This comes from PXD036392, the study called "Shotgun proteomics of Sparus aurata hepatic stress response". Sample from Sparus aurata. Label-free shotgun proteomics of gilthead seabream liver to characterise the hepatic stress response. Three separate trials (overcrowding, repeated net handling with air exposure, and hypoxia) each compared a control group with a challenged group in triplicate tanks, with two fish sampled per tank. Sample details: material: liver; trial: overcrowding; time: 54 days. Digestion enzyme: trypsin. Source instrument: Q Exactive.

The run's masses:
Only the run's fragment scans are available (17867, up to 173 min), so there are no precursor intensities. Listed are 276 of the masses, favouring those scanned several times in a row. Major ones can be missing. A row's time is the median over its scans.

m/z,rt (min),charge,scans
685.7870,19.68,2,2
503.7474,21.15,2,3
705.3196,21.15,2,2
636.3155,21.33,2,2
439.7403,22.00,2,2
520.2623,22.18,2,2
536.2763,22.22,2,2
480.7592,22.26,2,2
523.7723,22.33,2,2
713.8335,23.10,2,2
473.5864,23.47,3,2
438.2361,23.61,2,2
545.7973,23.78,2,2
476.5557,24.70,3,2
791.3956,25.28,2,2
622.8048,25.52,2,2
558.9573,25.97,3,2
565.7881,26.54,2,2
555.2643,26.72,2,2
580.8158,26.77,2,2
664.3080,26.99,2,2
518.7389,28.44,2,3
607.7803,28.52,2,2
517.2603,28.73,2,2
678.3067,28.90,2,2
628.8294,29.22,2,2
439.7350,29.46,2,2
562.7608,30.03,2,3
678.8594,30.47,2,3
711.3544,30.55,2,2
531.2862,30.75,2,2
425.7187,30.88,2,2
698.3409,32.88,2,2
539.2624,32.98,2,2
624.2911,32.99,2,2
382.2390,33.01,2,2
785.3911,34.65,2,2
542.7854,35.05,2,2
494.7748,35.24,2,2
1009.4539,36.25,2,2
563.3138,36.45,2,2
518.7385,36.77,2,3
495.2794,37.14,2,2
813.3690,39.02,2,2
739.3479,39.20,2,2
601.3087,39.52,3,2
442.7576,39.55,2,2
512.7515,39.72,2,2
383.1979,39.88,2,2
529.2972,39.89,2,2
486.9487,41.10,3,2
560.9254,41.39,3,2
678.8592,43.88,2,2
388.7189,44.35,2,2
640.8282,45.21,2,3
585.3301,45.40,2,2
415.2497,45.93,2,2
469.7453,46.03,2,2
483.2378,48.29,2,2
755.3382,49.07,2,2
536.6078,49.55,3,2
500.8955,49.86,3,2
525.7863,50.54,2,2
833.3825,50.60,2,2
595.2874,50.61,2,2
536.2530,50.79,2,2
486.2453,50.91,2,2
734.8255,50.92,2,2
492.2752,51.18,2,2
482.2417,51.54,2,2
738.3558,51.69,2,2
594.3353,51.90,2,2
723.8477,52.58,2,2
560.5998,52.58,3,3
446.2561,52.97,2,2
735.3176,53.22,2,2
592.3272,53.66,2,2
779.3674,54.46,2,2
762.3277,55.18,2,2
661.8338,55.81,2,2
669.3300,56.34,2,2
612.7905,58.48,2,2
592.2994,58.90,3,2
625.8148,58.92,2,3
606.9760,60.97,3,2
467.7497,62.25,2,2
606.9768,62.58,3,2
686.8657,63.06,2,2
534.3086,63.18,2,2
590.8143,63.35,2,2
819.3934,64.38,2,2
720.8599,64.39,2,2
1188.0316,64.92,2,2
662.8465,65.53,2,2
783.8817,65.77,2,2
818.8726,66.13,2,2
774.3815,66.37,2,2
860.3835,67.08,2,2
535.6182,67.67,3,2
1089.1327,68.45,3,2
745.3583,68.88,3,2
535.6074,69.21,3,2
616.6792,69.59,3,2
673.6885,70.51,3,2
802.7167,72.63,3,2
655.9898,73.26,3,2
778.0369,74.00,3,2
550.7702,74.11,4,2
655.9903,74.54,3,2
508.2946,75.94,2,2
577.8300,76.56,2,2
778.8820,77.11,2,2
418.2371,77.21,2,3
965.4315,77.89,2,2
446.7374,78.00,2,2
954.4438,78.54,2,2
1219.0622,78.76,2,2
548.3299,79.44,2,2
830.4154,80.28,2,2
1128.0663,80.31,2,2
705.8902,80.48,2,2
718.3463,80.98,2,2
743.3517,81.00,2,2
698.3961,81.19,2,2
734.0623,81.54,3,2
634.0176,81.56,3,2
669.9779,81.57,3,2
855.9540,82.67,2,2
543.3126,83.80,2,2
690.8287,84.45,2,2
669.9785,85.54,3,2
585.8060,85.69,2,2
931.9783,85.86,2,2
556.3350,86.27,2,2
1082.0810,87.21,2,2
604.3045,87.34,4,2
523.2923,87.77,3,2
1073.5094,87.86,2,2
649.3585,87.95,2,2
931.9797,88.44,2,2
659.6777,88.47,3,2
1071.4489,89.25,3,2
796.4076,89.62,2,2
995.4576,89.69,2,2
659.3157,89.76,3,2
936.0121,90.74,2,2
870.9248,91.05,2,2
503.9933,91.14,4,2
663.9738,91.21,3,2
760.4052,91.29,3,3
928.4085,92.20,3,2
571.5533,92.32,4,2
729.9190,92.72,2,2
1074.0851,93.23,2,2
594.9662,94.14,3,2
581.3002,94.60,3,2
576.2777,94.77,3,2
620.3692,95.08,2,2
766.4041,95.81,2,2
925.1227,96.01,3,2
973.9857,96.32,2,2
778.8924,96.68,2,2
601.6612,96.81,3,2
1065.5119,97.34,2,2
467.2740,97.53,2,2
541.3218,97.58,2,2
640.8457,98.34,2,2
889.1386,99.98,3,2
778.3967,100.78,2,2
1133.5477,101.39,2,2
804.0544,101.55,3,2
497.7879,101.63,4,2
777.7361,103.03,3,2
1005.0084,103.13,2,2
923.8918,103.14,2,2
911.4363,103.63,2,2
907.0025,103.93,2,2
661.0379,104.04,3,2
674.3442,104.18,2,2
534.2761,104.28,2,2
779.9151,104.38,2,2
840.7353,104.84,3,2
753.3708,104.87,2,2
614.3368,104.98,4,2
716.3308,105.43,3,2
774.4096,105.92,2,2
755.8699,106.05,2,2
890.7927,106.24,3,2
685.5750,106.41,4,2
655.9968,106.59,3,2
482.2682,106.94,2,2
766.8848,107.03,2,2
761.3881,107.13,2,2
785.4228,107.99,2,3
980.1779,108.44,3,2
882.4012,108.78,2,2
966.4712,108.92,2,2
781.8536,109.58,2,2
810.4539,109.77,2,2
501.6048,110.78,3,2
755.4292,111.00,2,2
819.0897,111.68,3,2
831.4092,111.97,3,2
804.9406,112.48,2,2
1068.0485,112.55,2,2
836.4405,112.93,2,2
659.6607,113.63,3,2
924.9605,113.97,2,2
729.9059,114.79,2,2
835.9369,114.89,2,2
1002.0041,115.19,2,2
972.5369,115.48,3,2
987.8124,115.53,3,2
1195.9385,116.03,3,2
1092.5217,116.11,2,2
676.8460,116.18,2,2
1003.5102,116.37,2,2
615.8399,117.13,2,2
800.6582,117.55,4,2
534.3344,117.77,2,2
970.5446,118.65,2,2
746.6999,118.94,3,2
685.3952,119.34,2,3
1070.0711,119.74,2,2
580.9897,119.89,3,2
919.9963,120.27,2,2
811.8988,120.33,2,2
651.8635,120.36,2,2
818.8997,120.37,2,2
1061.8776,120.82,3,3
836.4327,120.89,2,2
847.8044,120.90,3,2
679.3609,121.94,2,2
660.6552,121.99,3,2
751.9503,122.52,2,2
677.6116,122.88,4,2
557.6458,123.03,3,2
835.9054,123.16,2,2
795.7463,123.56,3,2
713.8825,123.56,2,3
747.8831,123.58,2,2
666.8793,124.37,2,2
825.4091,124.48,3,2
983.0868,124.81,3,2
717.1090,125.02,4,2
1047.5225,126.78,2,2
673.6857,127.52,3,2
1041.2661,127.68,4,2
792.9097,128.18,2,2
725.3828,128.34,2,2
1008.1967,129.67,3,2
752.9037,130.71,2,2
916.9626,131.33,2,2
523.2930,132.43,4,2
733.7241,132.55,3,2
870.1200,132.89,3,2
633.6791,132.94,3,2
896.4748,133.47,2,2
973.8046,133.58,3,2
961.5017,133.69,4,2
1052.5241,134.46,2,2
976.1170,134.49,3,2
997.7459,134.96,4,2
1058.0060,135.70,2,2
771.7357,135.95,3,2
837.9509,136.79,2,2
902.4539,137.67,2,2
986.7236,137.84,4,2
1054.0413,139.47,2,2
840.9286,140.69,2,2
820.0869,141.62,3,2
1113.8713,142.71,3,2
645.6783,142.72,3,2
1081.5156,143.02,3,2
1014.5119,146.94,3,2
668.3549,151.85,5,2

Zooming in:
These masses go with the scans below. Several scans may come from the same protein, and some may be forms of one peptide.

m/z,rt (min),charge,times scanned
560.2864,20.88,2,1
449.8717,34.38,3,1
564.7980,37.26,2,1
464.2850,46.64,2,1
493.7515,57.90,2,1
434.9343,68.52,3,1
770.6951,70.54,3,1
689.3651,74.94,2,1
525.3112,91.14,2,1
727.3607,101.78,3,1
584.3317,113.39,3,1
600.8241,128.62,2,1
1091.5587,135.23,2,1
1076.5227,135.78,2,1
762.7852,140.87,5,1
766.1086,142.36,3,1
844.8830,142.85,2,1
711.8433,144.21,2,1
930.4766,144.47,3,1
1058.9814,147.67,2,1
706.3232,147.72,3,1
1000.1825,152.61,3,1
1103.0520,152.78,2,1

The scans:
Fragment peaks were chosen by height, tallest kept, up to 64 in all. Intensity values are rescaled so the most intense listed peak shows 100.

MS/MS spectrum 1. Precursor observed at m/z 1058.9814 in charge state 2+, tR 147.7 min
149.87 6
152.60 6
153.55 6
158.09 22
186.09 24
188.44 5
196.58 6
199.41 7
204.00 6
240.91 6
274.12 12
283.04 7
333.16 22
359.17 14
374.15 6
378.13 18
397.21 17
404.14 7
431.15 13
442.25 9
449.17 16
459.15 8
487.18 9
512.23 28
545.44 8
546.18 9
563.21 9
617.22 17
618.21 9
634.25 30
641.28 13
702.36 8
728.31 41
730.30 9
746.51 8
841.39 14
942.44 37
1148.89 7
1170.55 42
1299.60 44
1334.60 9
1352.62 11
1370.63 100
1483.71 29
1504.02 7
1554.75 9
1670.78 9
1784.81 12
Matches: {"NAFDDAIAELDTLSEDSYK": "confident, 99%"}
Ions assigned: y3 +SYK 397.21 | y4 +D 512.23 | y5 +E 641.28 | y6 +S 728.31 | y7 +L 841.39 | y8 +T 942.44 | y10 +LD 1170.55 | y11 +E 1299.60 | y12 +A 1370.63 | y13 +I 1483.71 | y14 +A 1554.75 | y16 +DD 1784.81 | b2 +NA 186.09 | b3 +F 333.16 | b5 +DD 563.21 | b6 +A 634.25 | y12-H2O 1352.62 | b4-NH3 431.15 | b5-NH3 546.18 | b6-NH3 617.22 | b7-NH3 730.30 | a2 158.09 | int FDD 378.13 | int AFDD 449.17

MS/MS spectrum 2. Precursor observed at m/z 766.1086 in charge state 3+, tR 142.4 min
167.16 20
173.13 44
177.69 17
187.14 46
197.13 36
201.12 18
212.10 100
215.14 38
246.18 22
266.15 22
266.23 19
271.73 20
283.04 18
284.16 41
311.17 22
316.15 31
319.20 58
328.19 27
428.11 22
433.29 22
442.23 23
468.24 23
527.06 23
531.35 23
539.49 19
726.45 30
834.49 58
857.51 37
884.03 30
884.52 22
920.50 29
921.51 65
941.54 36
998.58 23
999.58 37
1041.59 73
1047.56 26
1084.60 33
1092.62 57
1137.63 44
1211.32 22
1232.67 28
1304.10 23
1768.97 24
Matches: {"ITSLDVSEALRLPGVVDVITAK": "fairly confident, 90%"}
Ions assigned: y3 +TAK 319.20 | y5 +VI 531.35 | y10 998.58 | y14++ 726.45 | y16++ +SE 834.49 | y17++ +V 884.03 | y18++ +D 941.54 | y20++ +SL 1041.59 | b2 +IT 215.14 | y2-NH3 201.12 | y9-NH3 884.52 | b2-H2O 197.13 | b3-H2O 284.16 | a2 187.14 | int SLD 316.15 | int LDV 328.19 | int PGVVD 468.24

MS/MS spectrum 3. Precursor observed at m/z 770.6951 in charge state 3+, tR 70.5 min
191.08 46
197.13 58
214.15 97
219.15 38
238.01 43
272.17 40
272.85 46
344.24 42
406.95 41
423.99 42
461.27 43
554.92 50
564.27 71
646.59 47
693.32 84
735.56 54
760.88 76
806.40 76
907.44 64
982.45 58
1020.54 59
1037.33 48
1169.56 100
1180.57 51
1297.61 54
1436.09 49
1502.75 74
Matches: {"MSSENMKPQEQLTLEPYER": "fairly confident, 90%"}
Ions assigned: y4 564.27 | y5 +E 693.32 | y6 +L 806.40 | y7 +T 907.44 | y8 +L 1020.54 | y12 1502.75 | a2 191.08

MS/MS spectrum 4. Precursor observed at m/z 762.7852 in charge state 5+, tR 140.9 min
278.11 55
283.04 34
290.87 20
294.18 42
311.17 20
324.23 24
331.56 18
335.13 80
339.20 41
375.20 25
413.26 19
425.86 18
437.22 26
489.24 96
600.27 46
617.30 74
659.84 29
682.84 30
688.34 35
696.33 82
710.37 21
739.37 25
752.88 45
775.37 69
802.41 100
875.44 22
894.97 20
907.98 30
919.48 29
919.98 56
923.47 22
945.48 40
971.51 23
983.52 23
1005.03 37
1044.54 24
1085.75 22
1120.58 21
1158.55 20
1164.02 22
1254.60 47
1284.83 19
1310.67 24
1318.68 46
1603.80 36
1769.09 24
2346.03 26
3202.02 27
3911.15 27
Matches: {"SPILFLHSEDDHLVPIQVAEQMHEVAVSAQNAER": "fairly confident, 90%"}
Ions assigned: y3 +AER 375.20 | y4 +N 489.24 | y5 +Q 617.30 | y6 +A 688.34 | y7 +S 775.37 | y9 +AV 945.48 | y10 +V 1044.54 | b11 1254.60 | b12++ +H 696.33 | b13++ +L 752.88 | b14 +V 1603.80 | b14++ 802.41 | b17++ +PIQ 971.51 | y5-NH3 600.27 | int PIL 324.23 | int PIQ 339.20 | int HEVA 437.22
Likely also present: NYGLFSLATPTHSNEFVLFK [z=3] - b2 278.11 | y2 294.18 | b3 335.13 | y8 983.52 | y9 1120.58 | y11 1318.68

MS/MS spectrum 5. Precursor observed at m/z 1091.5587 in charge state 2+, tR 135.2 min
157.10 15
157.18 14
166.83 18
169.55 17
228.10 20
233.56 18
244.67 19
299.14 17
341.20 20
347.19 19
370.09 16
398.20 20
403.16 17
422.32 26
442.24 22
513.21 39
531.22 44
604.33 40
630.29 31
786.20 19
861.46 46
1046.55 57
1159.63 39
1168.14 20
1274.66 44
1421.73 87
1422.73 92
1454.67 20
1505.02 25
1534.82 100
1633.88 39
Matches: {"TMSTGAVIFDLNAGSLSAVAEK": "fairly confident, 90%"}
Ions assigned: y3 +AEK 347.19 | y6 +SAV 604.33 | y9 +GSL 861.46 | y11 +NA 1046.55 | y12 +L 1159.63 | y13 +D 1274.66 | y14 +F 1421.73 | y15 +I 1534.82 | y16 +V 1633.88 | b4-H2O 403.16 | b6-H2O 531.22 | b7-H2O 630.29 | y14 iso1 1422.73

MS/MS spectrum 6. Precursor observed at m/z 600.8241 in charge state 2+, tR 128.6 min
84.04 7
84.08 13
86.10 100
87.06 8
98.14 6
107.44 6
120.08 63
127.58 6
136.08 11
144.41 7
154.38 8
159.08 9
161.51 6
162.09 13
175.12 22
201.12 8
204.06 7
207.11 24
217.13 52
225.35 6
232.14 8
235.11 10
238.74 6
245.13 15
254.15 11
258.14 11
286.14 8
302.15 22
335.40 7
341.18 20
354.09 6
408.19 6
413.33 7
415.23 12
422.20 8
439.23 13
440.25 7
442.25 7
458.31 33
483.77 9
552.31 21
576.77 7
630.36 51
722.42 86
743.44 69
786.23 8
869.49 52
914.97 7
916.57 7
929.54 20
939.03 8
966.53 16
Matches: {"FSPFGLLYTR": "confident, 99%"}
Ions assigned: y1 +R 175.12 | y3 +YT 439.23 | y4 +L 552.31 | y6 +GL 722.42 | y7 +F 869.49 | y8 +P 966.53 | y8++ 483.77 | b2 +FS 235.11 | y3-NH3 422.20 | a2 207.11 | int PF-CO 217.13 | int PF 245.13 | int PFG 302.15 | int PFGL 415.23 | L/I immonium 86.10 | F immonium 120.08 | Y immonium 136.08

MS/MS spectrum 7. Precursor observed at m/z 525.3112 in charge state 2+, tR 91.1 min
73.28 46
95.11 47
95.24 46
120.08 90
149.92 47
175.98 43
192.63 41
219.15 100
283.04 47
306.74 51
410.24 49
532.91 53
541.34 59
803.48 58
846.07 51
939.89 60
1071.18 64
Matches: {"FVYVLVGPR": "fairly confident, 90%"}
Ions assigned: y5 541.34 | y7 +YV 803.48 | a2 219.15 | F immonium 120.08

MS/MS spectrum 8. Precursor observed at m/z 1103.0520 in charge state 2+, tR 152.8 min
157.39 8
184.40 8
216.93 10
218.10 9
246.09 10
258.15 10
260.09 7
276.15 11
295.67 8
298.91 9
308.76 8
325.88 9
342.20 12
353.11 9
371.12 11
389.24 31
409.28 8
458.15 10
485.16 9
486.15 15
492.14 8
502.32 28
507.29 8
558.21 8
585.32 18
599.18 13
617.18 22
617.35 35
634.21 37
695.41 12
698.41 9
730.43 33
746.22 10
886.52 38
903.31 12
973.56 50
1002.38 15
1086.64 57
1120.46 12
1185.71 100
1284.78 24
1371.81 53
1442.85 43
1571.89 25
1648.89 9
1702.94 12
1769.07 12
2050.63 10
Matches: {"DGSENMEASVVLSGVLDILEK": "confident, 99%"}
Ions assigned: y2 +EK 276.15 | y3 +L 389.24 | y4 +I 502.32 | y5 +D 617.35 | y6 +L 730.43 | y8 +GV 886.52 | y9 +S 973.56 | y10 +L 1086.64 | y11 +V 1185.71 | y12 +V 1284.78 | y13 +S 1371.81 | y14 +A 1442.85 | y15 +E 1571.89 | y16 +M 1702.94 | b3 +DGS 260.09 | b6 +ENM 634.21 | y2-H2O 258.15 | b4-H2O 371.12 | b5-H2O 485.16 | b5-NH3 486.15 | b6-NH3 617.18 | b7-NH3 746.22 | b9-H2O 903.31 | b10-H2O 1002.38 | int NM-CO 218.10 | int NM 246.09 | int LDI 342.20

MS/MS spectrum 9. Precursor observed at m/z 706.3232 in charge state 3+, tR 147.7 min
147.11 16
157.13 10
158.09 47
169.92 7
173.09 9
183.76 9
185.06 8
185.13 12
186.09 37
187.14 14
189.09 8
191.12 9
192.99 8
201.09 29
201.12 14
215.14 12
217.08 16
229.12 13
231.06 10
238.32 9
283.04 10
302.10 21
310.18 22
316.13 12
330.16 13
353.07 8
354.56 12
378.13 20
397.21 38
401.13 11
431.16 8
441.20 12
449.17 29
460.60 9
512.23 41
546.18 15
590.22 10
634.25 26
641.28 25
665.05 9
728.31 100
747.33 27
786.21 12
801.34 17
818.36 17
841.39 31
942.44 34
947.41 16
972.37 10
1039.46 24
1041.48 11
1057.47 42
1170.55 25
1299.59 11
The same neutral mass as scan 1, in a different charge state and at about the same time. Shared peaks include that scan's y3, y4, y5, y6, y7, y8, y10 and y11.
Matches: {"NAFDDAIAELDTLSEDSYK": "confident, 99%"}
Ions assigned: y1 +K 147.11 | y2 +Y 310.18 | y3 +S 397.21 | y4 +D 512.23 | y5 +E 641.28 | y6 +S 728.31 | y7 +L 841.39 | y8 +T 942.44 | y9 +D 1057.47 | y10 +L 1170.55 | y11 +E 1299.59 | b2 +NA 186.09 | b6 634.25 | b7 +I 747.33 | b8 +A 818.36 | b9 +E 947.41 | y9-H2O 1039.46 | b3-NH3 316.13 | b4-NH3 431.16 | b5-NH3 546.18 | b8-NH3 801.34 | a2 158.09 | int AI-CO 157.13 | int AE-CO 173.09 | int AI 185.13 | int TL-CO 187.14 | int DT-CO 189.09 | int AE 201.09 | int LS 201.12 | int TL 215.14 | int DT 217.08 | int LD 229.12 | int DD 231.06 | int DDA 302.10 | int LDT 330.16 | int FDD 378.13 | int AFDD 449.17

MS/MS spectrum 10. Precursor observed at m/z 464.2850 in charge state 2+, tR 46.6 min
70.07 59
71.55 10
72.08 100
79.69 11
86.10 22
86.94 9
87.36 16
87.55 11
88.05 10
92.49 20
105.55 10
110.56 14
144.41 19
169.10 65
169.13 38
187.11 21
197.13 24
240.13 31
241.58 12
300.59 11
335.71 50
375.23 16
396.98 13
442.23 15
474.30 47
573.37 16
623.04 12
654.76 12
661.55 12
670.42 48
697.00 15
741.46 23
Matches: {"VSAPVVLSR": "confident, 99%"}
Ions assigned: y3 +LSR 375.23 | y4 +V 474.30 | y5 +V 573.37 | y6 +P 670.42 | y6++ 335.71 | y7 +A 741.46 | b2 +VS 187.11 | b2-H2O 169.10 | b3-H2O 240.13 | int PV-CO 169.13 | int PV 197.13 | P immonium 70.07 | V immonium 72.08 | L/I immonium 86.10

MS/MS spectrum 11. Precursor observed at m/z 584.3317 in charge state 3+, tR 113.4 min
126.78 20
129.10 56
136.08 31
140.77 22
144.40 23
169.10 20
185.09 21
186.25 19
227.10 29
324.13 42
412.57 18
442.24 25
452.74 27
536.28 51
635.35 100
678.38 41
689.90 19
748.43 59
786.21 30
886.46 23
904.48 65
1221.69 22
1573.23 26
Matches: {"GHEVLVLVPESSLLMK": "fairly confident, 90%"}
Ions assigned: y6 678.38 | y8 +PE 904.48 | y8++ 452.74 | b3 +GHE 324.13 | b5 +VL 536.28 | b6 +V 635.35 | b7 +L 748.43 | y1-H2O 129.10 | int PE 227.10

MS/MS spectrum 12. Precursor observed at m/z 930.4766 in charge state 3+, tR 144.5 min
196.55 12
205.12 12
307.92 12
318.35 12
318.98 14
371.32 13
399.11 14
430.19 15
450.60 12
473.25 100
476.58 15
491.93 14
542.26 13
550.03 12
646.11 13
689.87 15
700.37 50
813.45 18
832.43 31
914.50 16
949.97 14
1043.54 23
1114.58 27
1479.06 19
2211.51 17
Matches: {"VYASSQWPTLTQEAIAETLNIPSNR": "fairly confident, 90%"}
Ions assigned: y4 473.25 | y6 +NI 700.37 | y7 +L 813.45 | y8 +T 914.50 | y9 +E 1043.54 | y10 +A 1114.58 | int TQEA 430.19

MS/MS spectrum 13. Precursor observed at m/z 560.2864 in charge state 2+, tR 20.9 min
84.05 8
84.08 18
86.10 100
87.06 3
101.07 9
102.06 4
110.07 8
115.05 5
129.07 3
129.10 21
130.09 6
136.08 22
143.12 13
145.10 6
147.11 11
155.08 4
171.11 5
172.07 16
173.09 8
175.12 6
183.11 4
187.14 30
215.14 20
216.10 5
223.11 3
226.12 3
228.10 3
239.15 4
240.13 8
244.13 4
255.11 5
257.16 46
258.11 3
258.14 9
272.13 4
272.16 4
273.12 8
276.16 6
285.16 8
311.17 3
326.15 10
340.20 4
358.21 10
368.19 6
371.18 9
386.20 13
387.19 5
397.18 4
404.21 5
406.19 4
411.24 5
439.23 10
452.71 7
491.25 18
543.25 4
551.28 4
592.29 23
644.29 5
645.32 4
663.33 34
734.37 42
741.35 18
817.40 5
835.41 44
Matches: {"GGGLTAATSQEK": "confident, 99%"}
Ions assigned: y1 +K 147.11 | y2 +E 276.16 | y3 +Q 404.21 | y4 +S 491.25 | y5 +T 592.29 | y6 +A 663.33 | y7 +A 734.37 | y8 +T 835.41 | b2 +GG 115.05 | b3 +G 172.07 | b4 +L 285.16 | b5 +T 386.20 | y1-H2O 129.10 | y1-NH3 130.09 | y2-H2O 258.14 | y3-NH3 387.19 | y6-H2O 645.32 | y8-H2O 817.40 | b5-H2O 368.19 | b6-H2O 439.23 | a2 87.06 | a4 257.16 | a5 358.21 | p-H2O++ 551.28 | int GL-CO 143.12 | int TA-CO 145.10 | int TA-H2O 155.08 | int GL 171.11 | int TA 173.09 | int LT-CO 187.14 | int LT 215.14 | int SQ 216.10 | int TAA-H2O 226.12 | int TAA 244.13 | int QE 258.11 | int GLT 272.16 | E-H2O immonium 84.05 | K-NH3 immonium 84.08 | L/I immonium 86.10 | Q immonium 101.07 | E immonium 102.06

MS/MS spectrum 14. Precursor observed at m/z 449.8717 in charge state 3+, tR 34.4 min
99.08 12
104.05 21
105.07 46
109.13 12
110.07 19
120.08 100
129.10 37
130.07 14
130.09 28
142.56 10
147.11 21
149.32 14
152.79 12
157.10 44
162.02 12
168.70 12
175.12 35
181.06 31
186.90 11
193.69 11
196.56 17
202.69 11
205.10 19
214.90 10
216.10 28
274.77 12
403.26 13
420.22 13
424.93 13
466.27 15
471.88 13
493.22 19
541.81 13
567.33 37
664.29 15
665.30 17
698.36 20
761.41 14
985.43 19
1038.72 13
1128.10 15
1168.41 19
Matches: {"SQFGDDMTYKR": "confident, 99%"}
Ions assigned: y1 +R 175.12 | y3 +YK 466.27 | y4 +T 567.33 | y5 +M 698.36 | y8 +GDD 985.43 | y8++ 493.22 | b2 +SQ 216.10 | M immonium 104.05 | F immonium 120.08

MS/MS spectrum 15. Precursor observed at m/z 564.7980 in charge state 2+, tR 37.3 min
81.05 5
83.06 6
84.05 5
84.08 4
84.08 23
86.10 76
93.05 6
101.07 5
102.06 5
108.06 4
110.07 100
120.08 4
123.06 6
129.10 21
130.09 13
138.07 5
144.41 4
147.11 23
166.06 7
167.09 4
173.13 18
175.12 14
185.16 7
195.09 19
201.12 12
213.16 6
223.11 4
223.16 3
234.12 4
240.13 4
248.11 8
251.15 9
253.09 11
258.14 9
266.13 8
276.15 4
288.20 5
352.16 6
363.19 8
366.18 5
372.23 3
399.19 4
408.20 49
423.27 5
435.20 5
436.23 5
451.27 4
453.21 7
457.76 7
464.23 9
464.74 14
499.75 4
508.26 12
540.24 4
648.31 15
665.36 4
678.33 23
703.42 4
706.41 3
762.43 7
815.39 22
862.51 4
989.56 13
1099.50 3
Matches: {"LSIHDVTSEK": "confident, 99%"}
Ions assigned: y1 +K 147.11 | y2 +E 276.15 | y3 +S 363.19 | y4 +T 464.23 | y6 +DV 678.33 | y7 +H 815.39 | y7++ 408.20 | y8++ +I 464.74 | y9++ +S 508.26 | b2 +LS 201.12 | b4 +IH 451.27 | b6 +DV 665.36 | y1-H2O 129.10 | y1-NH3 130.09 | y2-H2O 258.14 | y7-H2O++ 399.19 | a2 173.13 | a4 423.27 | int IH-CO 223.16 | int IH 251.15 | int HD 253.09 | int HDV 352.16 | int IHD 366.18 | int SIHD 453.21 | E-H2O immonium 84.05 | K-NH3 immonium 84.08 | L/I immonium 86.10 | E immonium 102.06 | H immonium 110.07

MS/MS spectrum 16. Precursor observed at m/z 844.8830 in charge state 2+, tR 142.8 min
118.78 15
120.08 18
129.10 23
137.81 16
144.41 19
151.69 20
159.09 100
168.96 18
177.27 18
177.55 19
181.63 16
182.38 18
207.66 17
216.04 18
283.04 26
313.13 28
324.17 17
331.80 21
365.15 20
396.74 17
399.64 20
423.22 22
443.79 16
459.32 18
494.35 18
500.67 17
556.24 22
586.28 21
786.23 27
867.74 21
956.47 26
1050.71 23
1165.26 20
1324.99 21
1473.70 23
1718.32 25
Matches: {"GSWESWIDAAYFEK": "tentative, 60%"}
Ions assigned: y3 +FEK 423.22 | y4 +Y 586.28 | y8 956.47 | y1-H2O 129.10 | b3-H2O 313.13 | F immonium 120.08 | W immonium 159.09

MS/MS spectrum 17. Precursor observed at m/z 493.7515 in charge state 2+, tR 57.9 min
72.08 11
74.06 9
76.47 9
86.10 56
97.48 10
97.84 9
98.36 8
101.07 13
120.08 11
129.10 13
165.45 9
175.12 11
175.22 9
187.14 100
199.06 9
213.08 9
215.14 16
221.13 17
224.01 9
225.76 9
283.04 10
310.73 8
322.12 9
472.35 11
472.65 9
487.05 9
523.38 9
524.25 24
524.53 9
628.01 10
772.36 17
Matches: {"TLTFYGER": "fairly confident, 90%"}
Ions assigned: y1 +R 175.12 | y4 +YGE 524.25 | y6 +TF 772.36 | b2 +TL 215.14 | a1 74.06 | a2 187.14 | L/I immonium 86.10 | F immonium 120.08

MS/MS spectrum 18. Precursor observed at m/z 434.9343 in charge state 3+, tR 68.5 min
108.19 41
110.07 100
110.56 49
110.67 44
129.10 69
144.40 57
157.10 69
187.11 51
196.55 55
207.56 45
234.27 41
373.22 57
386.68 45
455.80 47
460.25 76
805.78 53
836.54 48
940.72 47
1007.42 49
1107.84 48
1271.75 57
Matches: {"GVLHPLIISPTR": "fairly confident, 90%"}
Ions assigned: y3 +PTR 373.22 | y3++ 187.11 | y4 +S 460.25 | b2 +GV 157.10 | a2 129.10 | H immonium 110.07

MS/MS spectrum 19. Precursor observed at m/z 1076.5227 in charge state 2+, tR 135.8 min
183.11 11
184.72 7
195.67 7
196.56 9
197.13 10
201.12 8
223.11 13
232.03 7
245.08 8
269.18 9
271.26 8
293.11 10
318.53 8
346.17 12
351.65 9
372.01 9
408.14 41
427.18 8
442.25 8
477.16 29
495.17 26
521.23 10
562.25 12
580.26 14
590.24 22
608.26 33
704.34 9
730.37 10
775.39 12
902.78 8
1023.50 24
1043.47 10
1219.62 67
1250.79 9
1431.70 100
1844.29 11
Matches: {"ISYEDLPDPVFTAEDAIEK": "fairly confident, 90%"}
Ions assigned: y6 704.34 | y7 +A 775.39 | y9 +FT 1023.50 | y11 +PV 1219.62 | y13 +PD 1431.70 | b2 +IS 201.12 | b5 +YED 608.26 | b2-H2O 183.11 | b3-H2O 346.17 | b5-H2O 590.24 | a5 580.26 | int PV 197.13 | int ED 245.08 | int YE 293.11 | int YED 408.14 | int SYED 495.17 | int YEDL 521.23

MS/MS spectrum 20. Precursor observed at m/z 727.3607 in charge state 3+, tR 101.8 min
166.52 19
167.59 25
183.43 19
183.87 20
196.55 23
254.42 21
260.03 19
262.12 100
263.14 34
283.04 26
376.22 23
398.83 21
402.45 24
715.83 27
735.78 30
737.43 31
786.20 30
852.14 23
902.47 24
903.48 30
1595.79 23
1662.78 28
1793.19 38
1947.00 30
Matches: {"FNVYLLPDSDNPHAIYSSK": "tentative, 60%"}
Ions assigned: y8 902.47 | y13++ 715.83 | b2 +FN 262.12 | int VYL 376.22

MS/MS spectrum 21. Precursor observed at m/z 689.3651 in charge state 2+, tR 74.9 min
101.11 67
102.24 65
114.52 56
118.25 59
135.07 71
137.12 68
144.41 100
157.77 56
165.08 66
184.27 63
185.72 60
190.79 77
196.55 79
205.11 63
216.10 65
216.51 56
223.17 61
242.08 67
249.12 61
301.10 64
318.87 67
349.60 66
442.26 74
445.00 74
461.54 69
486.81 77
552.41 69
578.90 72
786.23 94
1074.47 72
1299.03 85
Matches: {"[Acetyl]-EEYLRRVQSR": "tentative, 60%"}
Ions assigned: b2 +[Acetyl]-EE 301.10

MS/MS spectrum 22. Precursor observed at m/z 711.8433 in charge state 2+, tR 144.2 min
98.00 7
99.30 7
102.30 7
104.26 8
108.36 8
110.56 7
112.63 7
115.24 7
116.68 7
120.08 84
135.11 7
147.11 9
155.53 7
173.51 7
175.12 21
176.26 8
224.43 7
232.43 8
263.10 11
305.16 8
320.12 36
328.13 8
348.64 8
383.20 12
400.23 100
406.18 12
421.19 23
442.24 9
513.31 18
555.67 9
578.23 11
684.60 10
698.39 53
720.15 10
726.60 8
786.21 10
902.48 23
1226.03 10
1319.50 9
Matches: {"[Gln->pyro-Glu]-QFFDGFGQIPQR": "confident, 99%"}
Ions assigned: y1 +R 175.12 | y3 +PQ 400.23 | y4 +I 513.31 | y6 +GQ 698.39 | y8 +GF 902.48 | b3 +[Gln->pyro-Glu]-QFF 406.18 | b5 +DG 578.23 | y3-NH3 383.20 | int FD 263.10 | int FDG 320.12 | F immonium 120.08

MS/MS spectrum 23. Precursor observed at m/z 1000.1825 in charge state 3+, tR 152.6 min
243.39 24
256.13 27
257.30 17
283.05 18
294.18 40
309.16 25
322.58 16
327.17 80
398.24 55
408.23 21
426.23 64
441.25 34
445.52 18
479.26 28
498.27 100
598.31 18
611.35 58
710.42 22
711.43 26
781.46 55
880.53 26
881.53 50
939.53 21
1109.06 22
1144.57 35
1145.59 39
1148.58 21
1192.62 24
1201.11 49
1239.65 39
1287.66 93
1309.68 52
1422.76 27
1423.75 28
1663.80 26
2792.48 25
Matches: {"TGPAVATLAGVSEAESLIADNEVAVIGFFK with a sodium ion in place of a proton (+21.982 Da); the site is not settled": "fairly confident, 90%"}
Ions assigned: y2 +FK 294.18 | y3 +F 441.25 | y4 +G 498.27 | y5 +I 611.35 | y6 +V 710.42 | y7 +A 781.46 | y8 +V 880.53 | y12 1309.68 | y13 +I 1422.76 | y21++ 1109.06 | y22++ +A 1144.57 | y23++ +L 1201.11 | b3 +TGP 256.13 | b4 +A 327.17 | b5 +V 426.23 | b7 +AT 598.31 | b4-H2O 309.16 | b5-H2O 408.23 | b6-H2O 479.26 | a5 398.24 | y13 iso1 1423.75

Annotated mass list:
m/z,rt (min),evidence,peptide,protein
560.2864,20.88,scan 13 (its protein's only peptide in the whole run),GGGLTAATSQEK,tapbp.1 (rests on one peptide)
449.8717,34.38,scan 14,SQFGDDMTYKR,UGT1A1
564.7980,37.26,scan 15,LSIHDVTSEK,UGT1A1
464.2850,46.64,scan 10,VSAPVVLSR,UROC1
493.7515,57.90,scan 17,TLTFYGER,Xanthine dehydrogenase/oxidase (A0A671YSL1)
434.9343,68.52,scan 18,GVLHPLIISPTR,Xanthine dehydrogenase/oxidase (A0A671YSL1)
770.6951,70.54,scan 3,MSSENMKPQEQLTLEPYER,FBL
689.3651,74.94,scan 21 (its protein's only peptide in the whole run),[Acetyl]-EEYLRRVQSR (uncertain),"Uncharacterized protein (A0A671VI45), if the peptide is right (rests on one peptide)"
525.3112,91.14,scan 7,FVYVLVGPR,SLC4A1
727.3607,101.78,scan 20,FNVYLLPDSDNPHAIYSSK (uncertain),"Xanthine dehydrogenase/oxidase (A0A671YSL1), if the peptide is right"
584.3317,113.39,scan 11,GHEVLVLVPESSLLMK,UGT1A1
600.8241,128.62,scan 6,FSPFGLLYTR,Xanthine dehydrogenase/oxidase (A0A671YSL1)
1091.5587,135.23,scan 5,TMSTGAVIFDLNAGSLSAVAEK,SLC4A1
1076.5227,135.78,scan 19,ISYEDLPDPVFTAEDAIEK,Xanthine dehydrogenase/oxidase (A0A671YSL1)
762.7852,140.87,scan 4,SPILFLHSEDDHLVPIQVAEQMHEVAVSAQNAER,ABHD12b
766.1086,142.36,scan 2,ITSLDVSEALRLPGVVDVITAK,Xanthine dehydrogenase/oxidase (A0A671YSL1)
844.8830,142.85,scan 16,GSWESWIDAAYFEK (uncertain),"Xanthine dehydrogenase/oxidase (A0A671YSL1), if the peptide is right"
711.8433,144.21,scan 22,[Gln->pyro-Glu]-QFFDGFGQIPQR,UGT1A1
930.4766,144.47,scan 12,VYASSQWPTLTQEAIAETLNIPSNR,Xanthine dehydrogenase/oxidase (A0A671YSL1)
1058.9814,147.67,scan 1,NAFDDAIAELDTLSEDSYK,"Tyrosine 3-monooxygenase/tryptophan 5-monooxygenase activation protein, beta polypeptide like (A0A671V5M6)"
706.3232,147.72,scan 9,NAFDDAIAELDTLSEDSYK,"Tyrosine 3-monooxygenase/tryptophan 5-monooxygenase activation protein, beta polypeptide like (A0A671V5M6)"
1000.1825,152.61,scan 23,"TGPAVATLAGVSEAESLIADNEVAVIGFFK, carrying a sodium ion in place of a proton (+21.982 Da) at an undetermined site",P4HB
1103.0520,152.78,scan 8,DGSENMEASVVLSGVLDILEK,SLC4A1

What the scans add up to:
- Scans 2, 6, 12, 17, 18 and 19: 6 peptides of Xanthine dehydrogenase/oxidase (LOC115577014, A0A671YSL1). These scans cover residues 222-229, 268-279, 608-629, 679-697, 755-779 and 1214-1223 of its 1330 residues. Scans 16 and 20 may belong here too.
- Scans 5, 7 and 8: 3 peptides of Anion exchange protein (SLC4A1, A0A671YQ03). These scans cover residues 127-148, 201-221 and 247-255 of its 915 residues.
- Scans 11, 14, 15 and 22: 4 peptides of UDP-glucuronosyltransferase (UGT1A1, A0A671XNX3). These scans cover residues 53-68, 235-245, 320-331 and 412-421 of its 528 residues.